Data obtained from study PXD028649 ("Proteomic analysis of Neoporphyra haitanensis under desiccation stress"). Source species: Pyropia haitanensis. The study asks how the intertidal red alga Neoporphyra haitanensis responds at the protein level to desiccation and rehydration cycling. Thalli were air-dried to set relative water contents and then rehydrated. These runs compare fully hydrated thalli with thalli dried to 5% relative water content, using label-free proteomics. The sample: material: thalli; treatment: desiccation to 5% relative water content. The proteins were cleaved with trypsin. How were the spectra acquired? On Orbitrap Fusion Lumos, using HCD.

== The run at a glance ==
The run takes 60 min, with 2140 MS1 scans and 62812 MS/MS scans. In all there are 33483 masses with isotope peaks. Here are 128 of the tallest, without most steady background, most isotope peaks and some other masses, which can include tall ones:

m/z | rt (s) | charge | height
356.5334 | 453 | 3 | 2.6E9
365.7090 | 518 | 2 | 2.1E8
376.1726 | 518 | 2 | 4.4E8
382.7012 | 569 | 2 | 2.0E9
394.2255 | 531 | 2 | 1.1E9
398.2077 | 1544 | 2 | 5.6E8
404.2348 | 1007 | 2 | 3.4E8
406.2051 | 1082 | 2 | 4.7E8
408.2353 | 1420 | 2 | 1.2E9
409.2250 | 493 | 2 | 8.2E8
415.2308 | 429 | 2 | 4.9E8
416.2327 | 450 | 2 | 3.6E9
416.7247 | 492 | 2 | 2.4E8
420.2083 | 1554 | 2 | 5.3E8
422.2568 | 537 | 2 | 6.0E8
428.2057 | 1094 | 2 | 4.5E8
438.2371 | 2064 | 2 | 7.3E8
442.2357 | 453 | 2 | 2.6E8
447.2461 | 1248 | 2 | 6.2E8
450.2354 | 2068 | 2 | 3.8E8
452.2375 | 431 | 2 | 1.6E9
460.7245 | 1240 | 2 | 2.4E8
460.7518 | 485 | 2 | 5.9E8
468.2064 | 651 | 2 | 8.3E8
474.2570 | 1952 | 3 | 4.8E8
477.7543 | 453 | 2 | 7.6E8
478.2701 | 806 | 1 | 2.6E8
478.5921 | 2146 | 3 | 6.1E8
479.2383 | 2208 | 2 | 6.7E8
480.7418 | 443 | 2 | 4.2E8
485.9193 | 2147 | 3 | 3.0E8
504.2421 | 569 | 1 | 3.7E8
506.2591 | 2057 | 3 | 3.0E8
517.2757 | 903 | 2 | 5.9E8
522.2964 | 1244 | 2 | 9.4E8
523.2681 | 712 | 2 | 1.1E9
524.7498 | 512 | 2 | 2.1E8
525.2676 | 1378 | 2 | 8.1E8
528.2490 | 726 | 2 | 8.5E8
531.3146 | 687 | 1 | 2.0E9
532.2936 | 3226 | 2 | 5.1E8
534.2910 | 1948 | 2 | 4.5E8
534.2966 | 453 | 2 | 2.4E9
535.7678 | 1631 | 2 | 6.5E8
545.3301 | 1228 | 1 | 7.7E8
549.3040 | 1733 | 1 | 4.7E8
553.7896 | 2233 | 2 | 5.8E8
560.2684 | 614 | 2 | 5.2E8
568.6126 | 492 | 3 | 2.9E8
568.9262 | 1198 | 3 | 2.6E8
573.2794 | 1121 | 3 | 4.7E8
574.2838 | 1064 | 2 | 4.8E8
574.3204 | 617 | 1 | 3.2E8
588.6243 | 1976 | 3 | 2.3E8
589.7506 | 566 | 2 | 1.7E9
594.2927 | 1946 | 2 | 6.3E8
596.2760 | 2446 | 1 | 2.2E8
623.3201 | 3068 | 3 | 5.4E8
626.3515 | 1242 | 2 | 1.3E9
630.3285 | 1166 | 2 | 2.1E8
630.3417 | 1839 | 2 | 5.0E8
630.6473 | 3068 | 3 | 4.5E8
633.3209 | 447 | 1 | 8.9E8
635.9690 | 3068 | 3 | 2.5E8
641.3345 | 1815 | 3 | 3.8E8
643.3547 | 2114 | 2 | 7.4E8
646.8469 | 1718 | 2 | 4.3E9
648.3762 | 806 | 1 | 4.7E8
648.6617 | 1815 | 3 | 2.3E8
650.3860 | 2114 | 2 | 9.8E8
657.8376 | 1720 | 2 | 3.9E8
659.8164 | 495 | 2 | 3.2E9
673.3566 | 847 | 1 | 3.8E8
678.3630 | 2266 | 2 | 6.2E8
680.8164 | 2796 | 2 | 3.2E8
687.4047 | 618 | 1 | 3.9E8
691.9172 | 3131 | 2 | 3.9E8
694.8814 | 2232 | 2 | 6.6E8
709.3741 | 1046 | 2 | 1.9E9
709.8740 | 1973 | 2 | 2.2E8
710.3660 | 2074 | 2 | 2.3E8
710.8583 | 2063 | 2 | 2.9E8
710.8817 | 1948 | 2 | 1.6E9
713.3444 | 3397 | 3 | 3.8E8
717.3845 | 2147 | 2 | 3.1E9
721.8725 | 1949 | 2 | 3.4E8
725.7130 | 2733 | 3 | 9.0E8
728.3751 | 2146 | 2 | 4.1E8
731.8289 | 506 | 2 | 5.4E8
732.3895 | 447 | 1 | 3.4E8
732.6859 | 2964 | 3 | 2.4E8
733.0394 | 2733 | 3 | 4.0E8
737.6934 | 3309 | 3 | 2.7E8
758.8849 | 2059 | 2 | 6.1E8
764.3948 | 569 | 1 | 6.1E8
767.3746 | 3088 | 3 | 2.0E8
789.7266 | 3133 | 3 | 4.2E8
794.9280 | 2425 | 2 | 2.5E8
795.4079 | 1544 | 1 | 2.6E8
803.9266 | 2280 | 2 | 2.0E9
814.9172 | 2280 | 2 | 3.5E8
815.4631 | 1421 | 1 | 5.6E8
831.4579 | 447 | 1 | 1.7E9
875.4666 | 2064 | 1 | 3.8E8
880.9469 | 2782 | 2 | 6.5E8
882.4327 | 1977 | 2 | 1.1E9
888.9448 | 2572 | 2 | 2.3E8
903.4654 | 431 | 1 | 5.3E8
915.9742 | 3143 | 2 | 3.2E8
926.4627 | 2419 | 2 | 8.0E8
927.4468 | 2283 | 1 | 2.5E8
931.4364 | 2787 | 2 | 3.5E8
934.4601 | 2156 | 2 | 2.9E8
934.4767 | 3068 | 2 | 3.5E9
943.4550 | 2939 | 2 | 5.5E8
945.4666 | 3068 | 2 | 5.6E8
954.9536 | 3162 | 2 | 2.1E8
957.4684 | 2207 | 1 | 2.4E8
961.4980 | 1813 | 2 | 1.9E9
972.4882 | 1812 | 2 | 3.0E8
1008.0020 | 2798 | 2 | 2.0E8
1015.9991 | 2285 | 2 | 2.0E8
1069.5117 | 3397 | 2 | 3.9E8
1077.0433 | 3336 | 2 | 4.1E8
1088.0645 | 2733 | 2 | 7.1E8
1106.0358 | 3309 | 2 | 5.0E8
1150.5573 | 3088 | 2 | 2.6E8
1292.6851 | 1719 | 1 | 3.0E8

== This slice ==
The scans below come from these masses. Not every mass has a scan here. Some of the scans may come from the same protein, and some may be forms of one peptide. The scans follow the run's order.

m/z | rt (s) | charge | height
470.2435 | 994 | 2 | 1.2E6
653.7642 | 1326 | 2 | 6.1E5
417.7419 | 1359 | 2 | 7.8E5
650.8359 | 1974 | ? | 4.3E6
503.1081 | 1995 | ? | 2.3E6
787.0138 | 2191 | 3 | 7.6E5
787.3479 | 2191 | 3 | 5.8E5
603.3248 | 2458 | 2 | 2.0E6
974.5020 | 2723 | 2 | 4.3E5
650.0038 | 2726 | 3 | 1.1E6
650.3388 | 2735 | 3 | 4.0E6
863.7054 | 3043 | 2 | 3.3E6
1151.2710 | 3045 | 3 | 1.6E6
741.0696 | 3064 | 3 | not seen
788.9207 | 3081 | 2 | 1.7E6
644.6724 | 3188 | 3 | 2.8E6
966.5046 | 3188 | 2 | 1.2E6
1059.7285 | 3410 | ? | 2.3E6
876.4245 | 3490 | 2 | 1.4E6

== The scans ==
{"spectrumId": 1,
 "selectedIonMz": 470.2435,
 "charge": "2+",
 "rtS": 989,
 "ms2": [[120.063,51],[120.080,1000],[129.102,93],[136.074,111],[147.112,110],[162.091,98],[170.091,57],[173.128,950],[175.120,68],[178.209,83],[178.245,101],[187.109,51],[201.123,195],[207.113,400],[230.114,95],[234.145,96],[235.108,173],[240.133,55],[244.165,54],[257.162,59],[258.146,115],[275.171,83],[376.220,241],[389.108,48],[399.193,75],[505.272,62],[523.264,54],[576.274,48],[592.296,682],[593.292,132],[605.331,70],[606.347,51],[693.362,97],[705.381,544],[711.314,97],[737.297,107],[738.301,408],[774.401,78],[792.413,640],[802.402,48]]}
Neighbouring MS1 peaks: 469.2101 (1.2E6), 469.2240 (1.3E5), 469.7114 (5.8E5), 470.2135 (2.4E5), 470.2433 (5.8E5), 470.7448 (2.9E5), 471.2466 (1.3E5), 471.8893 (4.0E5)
Peptide call: FSISETQK
Posterior probability: 99%
Matched peaks: 120.080 immonium F; 173.128 SI-CO internal; 592.296 y5; 792.413 y7; 705.381 y6; 207.113 a2; 376.220 y3; 201.123 SI internal; 235.108 b2; 258.146 y2-NH3; 147.112 y1; 230.114 TQ internal; 129.102 y1-H2O; 275.171 y2; 774.401 y7-H2O; 257.162 y2-H2O

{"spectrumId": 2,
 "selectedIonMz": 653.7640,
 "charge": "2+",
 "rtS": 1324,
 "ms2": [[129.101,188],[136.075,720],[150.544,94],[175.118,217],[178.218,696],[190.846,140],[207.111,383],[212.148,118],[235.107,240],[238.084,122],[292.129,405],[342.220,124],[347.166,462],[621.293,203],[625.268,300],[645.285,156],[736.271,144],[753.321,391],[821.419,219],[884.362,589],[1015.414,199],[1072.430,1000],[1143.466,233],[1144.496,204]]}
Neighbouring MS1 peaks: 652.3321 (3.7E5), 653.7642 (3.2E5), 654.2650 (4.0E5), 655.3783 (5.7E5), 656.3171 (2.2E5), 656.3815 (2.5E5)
Peptide call: YAGMMQYDGDR
Posterior probability: 99%
Matched peaks: 1072.430 y9; 136.075 immonium Y; 884.362 y7; 347.166 y3; 292.129 b3; 753.321 y6; 207.111 a2; 625.268 y5; 235.107 b2; 1143.466 y10; 175.118 y1; 1015.414 y8

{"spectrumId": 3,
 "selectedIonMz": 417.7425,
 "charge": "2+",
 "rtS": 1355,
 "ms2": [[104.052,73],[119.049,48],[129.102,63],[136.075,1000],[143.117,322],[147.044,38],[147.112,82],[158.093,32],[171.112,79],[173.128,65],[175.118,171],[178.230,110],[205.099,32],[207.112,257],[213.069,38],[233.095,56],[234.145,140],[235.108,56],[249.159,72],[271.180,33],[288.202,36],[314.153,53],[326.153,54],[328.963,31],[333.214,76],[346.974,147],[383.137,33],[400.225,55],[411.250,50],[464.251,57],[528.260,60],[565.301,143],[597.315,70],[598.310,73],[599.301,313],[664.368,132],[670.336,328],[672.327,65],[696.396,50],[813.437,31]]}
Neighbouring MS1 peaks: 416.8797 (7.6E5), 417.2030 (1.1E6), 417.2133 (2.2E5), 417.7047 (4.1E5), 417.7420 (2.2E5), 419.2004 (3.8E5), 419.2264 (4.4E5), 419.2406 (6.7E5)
Peptide call: GLVTMVSK
Posterior probability: 98%
Matched peaks: 143.117 a2; 565.301 y5; 234.145 y2; 664.368 y6; 147.112 y1; 171.112 b2; 333.214 y3; 104.052 immonium M; 129.102 y1-H2O; 464.251 y4

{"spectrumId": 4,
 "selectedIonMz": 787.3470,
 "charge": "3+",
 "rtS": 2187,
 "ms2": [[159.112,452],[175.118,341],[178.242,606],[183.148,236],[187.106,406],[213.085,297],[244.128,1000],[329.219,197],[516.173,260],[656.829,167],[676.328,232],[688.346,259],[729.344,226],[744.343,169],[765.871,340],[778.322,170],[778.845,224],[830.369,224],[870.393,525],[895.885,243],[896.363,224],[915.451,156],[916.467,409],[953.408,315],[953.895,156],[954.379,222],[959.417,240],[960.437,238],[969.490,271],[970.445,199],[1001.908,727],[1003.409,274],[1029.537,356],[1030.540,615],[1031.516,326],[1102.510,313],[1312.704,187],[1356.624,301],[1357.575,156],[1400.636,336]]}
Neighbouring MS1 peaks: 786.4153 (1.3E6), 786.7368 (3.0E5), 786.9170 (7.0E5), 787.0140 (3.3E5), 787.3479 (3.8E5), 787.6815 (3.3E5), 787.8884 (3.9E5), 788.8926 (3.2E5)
Peptide call: SVGLPDMGDMGNSEVGHNAMGAGR as its M+1 isotope
Posterior probability: 90%
Matched peaks: 244.128 b3; 1001.908 y20++; 870.393 y9; 159.112 a2; 187.106 b2; 175.118 y1; 1003.409 b10; 516.173 PDMGD internal

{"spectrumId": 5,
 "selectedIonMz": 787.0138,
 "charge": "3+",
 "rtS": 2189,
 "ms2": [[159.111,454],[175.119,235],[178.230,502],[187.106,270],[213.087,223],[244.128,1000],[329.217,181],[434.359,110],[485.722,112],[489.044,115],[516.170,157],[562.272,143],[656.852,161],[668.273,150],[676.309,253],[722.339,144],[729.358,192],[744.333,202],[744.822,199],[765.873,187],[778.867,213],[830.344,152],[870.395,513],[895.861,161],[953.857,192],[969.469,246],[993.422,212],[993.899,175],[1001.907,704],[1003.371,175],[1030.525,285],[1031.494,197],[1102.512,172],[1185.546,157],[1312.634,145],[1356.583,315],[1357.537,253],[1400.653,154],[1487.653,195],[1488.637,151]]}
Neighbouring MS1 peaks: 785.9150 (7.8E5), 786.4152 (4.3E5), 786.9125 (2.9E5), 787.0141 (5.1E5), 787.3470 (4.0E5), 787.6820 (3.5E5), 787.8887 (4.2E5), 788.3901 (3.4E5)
Peptide call: SVGLPDMGDMGNSEVGHNAMGAGR
Posterior probability: 99%
Matched peaks: 244.128 b3; 1001.907 y20++; 870.395 y9; 159.111 a2; 1356.583 y14; 187.106 b2; 676.309 y7; 969.469 y10; 175.119 y1; 213.087 PD internal; 744.333 y15++; 1487.653 y15; 895.861 y18++; 1185.546 y12; 516.170 PDMGD internal; 830.344 y17++; 562.272 y6

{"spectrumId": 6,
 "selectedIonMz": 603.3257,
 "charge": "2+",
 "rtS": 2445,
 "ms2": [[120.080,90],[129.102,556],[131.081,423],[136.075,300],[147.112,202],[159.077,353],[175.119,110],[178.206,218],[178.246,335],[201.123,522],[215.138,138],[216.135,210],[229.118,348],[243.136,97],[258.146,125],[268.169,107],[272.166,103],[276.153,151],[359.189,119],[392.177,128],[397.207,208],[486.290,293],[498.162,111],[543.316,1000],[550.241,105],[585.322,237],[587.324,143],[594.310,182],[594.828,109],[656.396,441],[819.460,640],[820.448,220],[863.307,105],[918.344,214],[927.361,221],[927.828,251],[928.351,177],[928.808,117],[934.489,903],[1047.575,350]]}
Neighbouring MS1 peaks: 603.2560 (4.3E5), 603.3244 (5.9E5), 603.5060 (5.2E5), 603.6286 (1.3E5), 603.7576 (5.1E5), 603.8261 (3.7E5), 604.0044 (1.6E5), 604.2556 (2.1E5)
Peptide call: SALDYIGPLEK
Posterior probability: 99%
Matched peaks: 543.316 y5; 934.489 y8; 819.460 y7; 129.102 y1-H2O; 201.123 LD-CO internal; 656.396 y6; 131.081 a2; 159.077 b2; 1047.575 y9; 229.118 LD internal; 136.075 immonium Y; 486.290 y4; 397.207 GPLE internal; 147.112 y1; 594.310 precursor-H2O++; 276.153 y2; 258.146 y2-H2O; 550.241 b5

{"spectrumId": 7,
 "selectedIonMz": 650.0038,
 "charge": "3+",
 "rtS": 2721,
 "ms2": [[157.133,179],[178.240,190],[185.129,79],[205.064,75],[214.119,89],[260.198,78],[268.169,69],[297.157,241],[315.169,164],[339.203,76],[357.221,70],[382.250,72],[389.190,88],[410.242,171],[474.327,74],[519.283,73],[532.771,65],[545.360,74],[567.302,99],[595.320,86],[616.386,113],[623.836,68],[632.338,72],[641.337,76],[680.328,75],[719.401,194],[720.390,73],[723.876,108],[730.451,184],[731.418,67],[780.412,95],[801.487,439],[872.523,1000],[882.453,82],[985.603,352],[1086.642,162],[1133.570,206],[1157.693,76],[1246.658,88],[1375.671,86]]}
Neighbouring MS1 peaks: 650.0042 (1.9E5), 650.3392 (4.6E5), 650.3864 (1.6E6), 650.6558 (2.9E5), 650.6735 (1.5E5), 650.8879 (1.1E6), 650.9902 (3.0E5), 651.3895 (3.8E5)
Peptide call: ALGM[+15.9949]LAELGDEISIKEDK
Posterior probability: 90%
Matched peaks: 1133.570 y10; 719.401 y6; 157.133 a2; 723.876 y13++; 567.302 y10++; 780.412 y14++; 1246.658 y11; 389.190 b4; 882.453 y16++; 185.129 b2; 519.283 y4; 623.836 y11++

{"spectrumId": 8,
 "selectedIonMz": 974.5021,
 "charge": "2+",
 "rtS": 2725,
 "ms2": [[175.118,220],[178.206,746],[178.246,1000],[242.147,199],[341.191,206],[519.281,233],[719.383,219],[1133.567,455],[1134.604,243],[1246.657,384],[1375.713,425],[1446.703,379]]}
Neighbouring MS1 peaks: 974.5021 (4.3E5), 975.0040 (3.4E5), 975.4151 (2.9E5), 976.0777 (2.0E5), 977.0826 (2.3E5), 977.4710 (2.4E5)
The same neutral mass as scan 7, in a different charge state and at about the same time. Shared peaks include that scan's y4, y10 and y11.
Peptide call: ALGM[+15.9949]LAELGDEISIKEDK
Posterior probability: 90%
Matched peaks: 1133.567 y10; 1375.713 y12; 1246.657 y11; 1446.703 y13; 519.281 y4; 719.383 y6; 242.147 b3

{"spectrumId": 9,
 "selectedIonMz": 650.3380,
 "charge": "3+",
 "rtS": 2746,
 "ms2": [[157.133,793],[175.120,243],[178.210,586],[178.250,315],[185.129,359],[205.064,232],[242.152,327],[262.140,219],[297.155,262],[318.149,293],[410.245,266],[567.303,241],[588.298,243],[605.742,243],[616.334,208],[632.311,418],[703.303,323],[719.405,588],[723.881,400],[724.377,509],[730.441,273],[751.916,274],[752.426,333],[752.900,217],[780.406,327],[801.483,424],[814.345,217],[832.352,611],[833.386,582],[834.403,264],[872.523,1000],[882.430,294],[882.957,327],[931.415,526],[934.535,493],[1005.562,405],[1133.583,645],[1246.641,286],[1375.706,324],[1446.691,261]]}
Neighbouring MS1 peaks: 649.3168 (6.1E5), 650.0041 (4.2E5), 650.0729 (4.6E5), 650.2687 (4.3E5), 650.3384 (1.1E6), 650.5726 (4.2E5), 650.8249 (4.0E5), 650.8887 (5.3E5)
Peptide call: ALGM[+15.9949]LAELGDEISIKEDK as its M+1 isotope
Posterior probability: 99%
Matched peaks: 157.133 a2; 1133.583 y10; 719.405 y6; 724.377 y13++ isotope; 723.881 y13++; 185.129 b2; 242.152 b3; 780.406 y14++; 1375.706 y12; 882.430 y16++; 318.149 LGM[+15.9949] internal; 1246.641 y11; 262.140 y2

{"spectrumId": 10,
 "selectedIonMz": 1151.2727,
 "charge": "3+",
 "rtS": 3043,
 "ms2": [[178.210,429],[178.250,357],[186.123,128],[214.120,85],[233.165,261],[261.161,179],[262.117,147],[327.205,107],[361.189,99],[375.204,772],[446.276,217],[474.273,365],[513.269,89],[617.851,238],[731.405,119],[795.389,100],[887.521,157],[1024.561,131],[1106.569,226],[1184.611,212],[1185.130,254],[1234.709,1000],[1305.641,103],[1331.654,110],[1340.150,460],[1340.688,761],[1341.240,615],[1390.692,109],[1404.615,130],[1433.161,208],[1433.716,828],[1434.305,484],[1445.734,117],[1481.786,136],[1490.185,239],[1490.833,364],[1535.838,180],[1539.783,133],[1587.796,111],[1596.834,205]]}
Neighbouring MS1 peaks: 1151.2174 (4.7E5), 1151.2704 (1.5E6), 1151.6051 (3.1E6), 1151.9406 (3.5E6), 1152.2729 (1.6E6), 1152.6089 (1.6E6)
Peptide call: IFNVLGEPVDNLGPVNSESTLPIHRPAPAFTK with a sodium ion in place of a proton (+21.982 Da); the site is not settled
Posterior probability: 40%
Matched peaks: 1234.709 y11; 375.204 b3; 474.273 b4; 233.165 a2; 617.851 y11++; 1106.569 b10; 446.276 a4; 261.161 b2; 887.521 y8; 1024.561 y9; 731.405 y7; 1587.796 y30-NH3++; 1390.692 b13; 327.205 NVL internal; 795.389 b7; 361.189 FNV internal

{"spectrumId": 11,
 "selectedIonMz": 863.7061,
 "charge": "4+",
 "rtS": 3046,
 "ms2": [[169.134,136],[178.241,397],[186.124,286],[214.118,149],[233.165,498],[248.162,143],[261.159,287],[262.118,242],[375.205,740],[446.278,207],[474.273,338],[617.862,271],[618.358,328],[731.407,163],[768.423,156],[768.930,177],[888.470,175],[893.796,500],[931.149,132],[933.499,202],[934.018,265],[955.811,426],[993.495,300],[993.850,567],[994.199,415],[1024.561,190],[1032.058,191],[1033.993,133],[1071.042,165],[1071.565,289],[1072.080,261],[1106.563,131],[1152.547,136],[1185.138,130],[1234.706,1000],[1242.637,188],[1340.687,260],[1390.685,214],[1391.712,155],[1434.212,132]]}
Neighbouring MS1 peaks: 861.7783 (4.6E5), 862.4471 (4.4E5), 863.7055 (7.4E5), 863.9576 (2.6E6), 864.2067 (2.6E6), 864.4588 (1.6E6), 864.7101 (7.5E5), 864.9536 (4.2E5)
Peptide call: IFNVLGEPVDNLGPVNSESTLPIHRPAPAFTK + a sodium ion in place of a proton (+21.982 Da) (site open)
Posterior probability: 40%
Matched peaks: 1234.706 y11; 375.205 b3; 233.165 a2; 955.811 y27+++; 474.273 b4; 618.358 y11++ isotope; 261.159 b2; 186.124 NV-CO internal; 617.862 y11++; 262.118 FN internal; 1390.685 b13; 446.278 a4; 933.499 y17++; 1024.561 y9; 768.930 y14++ isotope; 731.407 y7; 768.423 y14++; 214.118 NV internal; 248.162 y2; 1106.563 b10

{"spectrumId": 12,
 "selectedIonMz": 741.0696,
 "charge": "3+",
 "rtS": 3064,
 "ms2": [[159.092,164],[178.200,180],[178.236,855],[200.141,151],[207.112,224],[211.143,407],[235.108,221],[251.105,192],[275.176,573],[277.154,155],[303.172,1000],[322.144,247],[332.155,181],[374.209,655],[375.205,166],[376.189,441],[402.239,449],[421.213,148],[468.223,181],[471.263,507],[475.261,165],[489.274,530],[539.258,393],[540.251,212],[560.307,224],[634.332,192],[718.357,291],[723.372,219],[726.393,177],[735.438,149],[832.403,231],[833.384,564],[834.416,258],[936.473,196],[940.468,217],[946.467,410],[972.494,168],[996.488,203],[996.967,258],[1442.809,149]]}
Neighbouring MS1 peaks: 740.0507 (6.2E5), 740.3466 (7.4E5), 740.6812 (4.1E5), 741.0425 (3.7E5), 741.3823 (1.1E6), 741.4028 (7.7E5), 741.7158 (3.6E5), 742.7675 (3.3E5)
Peptide call: unassigned

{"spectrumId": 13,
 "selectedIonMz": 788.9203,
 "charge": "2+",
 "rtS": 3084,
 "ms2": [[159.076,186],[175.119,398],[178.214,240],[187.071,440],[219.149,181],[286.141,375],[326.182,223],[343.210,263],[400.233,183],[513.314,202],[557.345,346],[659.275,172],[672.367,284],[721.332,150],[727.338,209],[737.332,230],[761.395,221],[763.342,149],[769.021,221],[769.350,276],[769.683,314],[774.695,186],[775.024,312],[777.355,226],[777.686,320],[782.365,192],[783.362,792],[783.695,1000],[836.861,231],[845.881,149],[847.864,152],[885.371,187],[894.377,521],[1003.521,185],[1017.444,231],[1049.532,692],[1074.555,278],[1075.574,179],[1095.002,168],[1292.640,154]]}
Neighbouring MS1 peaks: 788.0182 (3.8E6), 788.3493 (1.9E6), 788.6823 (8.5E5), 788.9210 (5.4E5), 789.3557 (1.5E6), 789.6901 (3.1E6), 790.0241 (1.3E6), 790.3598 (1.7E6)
Peptide call: ALGM[+15.9949]LAELGDEISIK as its M+1 isotope
Posterior probability: 55%
Matched peaks: 1074.555 y10; 761.395 y7; 1003.521 y9

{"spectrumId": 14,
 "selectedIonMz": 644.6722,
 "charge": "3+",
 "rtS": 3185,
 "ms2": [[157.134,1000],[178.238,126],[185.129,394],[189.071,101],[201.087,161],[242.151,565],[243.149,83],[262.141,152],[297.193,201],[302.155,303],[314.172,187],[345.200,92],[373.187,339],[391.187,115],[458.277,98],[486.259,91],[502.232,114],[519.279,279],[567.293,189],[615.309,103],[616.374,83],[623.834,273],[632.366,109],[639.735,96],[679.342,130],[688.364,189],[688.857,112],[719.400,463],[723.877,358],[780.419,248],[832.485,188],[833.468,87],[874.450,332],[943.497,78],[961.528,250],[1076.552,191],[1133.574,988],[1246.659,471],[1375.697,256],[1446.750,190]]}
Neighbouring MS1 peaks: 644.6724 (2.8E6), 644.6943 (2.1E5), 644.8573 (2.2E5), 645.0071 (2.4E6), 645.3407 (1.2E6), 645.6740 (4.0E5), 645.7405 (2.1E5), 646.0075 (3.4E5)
Compared with scan 7, the neutral mass is about 15.99 Da lighter. The peaks in common include that scan's y4, y6, y10, y10++, y11, y11++, y13++ and y14++. Moved by the same mass, divided by the ion's charge: that scan's b4 to 373.187, y16++ to 874.450.
Peptide call: ALGMLAELGDEISIKEDK
Posterior probability: 99%
Matched peaks: 157.134 a2; 1133.574 y10; 242.151 b3; 1246.659 y11; 719.400 y6; 185.129 b2; 723.877 y13++; 373.187 b4; 874.450 y16++; 302.155 LGM internal; 519.279 y4; 623.834 y11++; 1375.697 y12; 961.528 y8; 780.419 y14++; 1076.552 y9; 1446.750 y13; 567.293 y10++; 688.364 y12++; 832.485 y7; 314.172 LAE internal; 201.087 AE internal; 262.141 y2; 679.342 y12-H2O++; 391.187 y3; 632.366 y5; 189.071 GM internal; 345.200 a4; 486.259 IKED internal

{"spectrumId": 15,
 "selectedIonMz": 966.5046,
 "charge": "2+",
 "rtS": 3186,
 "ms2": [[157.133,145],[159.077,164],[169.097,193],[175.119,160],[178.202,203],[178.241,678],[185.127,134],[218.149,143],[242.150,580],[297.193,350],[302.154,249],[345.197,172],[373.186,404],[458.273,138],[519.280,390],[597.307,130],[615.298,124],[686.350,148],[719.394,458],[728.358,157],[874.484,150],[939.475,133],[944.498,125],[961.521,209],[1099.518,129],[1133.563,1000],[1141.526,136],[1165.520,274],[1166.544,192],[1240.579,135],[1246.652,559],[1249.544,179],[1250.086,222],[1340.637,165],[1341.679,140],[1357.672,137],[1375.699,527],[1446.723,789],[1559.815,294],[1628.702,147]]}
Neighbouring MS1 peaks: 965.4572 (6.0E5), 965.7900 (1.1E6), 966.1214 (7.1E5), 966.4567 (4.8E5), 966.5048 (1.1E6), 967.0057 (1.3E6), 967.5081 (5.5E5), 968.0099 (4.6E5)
The same neutral mass as scan 14, at another charge and at about the same time. Recurring here: that scan's b4, y4, y6, y8, y10, y11, y12 and y13.
Peptide call: ALGMLAELGDEISIKEDK
Posterior probability: 99%
Matched peaks: 1133.563 y10; 1446.723 y13; 242.150 b3; 1246.652 y11; 1375.699 y12; 719.394 y6; 373.186 b4; 519.280 y4; 1559.815 y14; 302.154 LGM internal; 961.521 y8; 345.197 a4; 686.350 b7; 157.133 a2; 1357.672 y12-H2O; 185.127 b2; 944.498 y8-NH3

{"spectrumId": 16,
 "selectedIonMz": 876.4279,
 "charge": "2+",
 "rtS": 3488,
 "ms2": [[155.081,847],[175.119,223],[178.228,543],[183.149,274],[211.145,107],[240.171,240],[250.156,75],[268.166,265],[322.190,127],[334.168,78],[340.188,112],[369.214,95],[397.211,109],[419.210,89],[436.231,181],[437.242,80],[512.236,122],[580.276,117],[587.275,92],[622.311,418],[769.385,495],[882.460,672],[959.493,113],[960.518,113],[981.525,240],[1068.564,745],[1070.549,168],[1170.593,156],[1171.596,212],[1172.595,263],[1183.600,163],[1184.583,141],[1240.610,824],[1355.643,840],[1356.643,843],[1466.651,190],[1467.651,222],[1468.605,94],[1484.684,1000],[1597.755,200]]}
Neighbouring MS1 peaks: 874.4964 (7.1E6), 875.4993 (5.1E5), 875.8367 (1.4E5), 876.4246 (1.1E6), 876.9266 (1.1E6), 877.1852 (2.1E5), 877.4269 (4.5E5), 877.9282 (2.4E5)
Peptide call: GPIEDGDSVLFWNFR
Posterior probability: 99%
Matched peaks: 1484.684 y12; 155.081 b2; 1356.643 y11 isotope; 1355.643 y11; 1240.610 y10; 1068.564 y8; 882.460 y6; 769.385 y5; 622.311 y4; 183.149 PI-CO internal; 268.166 b3; 981.525 y7; 240.171 a3; 175.119 y1; 1467.651 y12-NH3; 1597.755 y13; 1466.651 y12-H2O; 436.231 y3; 1183.600 y9; 322.190 y2; 512.236 b5; 340.188 PIE internal; 397.211 b4; 211.145 PI internal; 369.214 a4; 419.210 y3-NH3; 250.156 b3-H2O

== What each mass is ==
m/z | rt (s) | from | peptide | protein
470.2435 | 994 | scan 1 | FSISETQK | Uncharacterized protein (A0ACC3C7Q0)
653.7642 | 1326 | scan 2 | YAGMMQYDGDR | Uncharacterized protein (A0ACC3C7Q0)
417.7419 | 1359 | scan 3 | GLVTMVSK | Uncharacterized protein (A0ACC3BIB1)
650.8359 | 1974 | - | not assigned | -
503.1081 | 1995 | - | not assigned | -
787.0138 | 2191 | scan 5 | SVGLPDMGDMGNSEVGHNAMGAGR | Uncharacterized protein (A0ACC3C7Q0)
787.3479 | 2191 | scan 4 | SVGLPDMGDMGNSEVGHNAMGAGR as its M+1 isotope | Uncharacterized protein (A0ACC3C7Q0)
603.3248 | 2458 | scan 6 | SALDYIGPLEK | Uncharacterized protein (A0ACC3C7Q0)
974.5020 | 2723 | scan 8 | ALGM[+15.9949]LAELGDEISIKEDK | Uncharacterized protein (A0ACC3CBZ5)
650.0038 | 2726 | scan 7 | ALGM[+15.9949]LAELGDEISIKEDK | Uncharacterized protein (A0ACC3CBZ5)
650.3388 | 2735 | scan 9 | ALGM[+15.9949]LAELGDEISIKEDK as its M+1 isotope | Uncharacterized protein (A0ACC3CBZ5)
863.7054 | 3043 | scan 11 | IFNVLGEPVDNLGPVNSESTLPIHRPAPAFTK and a sodium ion in place of a proton (+21.982 Da), position not fixed by the fragments (only a guess) | a variant or close relative of atpB, if the peptide is right
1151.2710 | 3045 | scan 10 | IFNVLGEPVDNLGPVNSESTLPIHRPAPAFTK, carrying a sodium ion in place of a proton (+21.982 Da) at an undetermined site (only a guess) | a variant or close relative of atpB, if the peptide is right
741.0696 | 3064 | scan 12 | not assigned | -
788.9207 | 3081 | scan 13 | ALGM[+15.9949]LAELGDEISIK as its M+1 isotope (uncertain) | Uncharacterized protein (A0ACC3CBZ5), if the peptide is right
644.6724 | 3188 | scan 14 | ALGMLAELGDEISIKEDK | Uncharacterized protein (A0ACC3CBZ5)
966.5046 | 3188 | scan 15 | ALGMLAELGDEISIKEDK | Uncharacterized protein (A0ACC3CBZ5)
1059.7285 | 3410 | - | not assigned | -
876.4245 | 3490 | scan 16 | GPIEDGDSVLFWNFR | Uncharacterized protein (A0ACC3C7Q0)

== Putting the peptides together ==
- Scans 1, 2, 4, 5, 6 and 16: 5 peptides of Uncharacterized protein (I4F81_008770, A0ACC3C7Q0, Pyropia yezoensis). These scans cover residues 80-103, 190-200, 289-303, 334-344 and 373-380 of its 588 residues.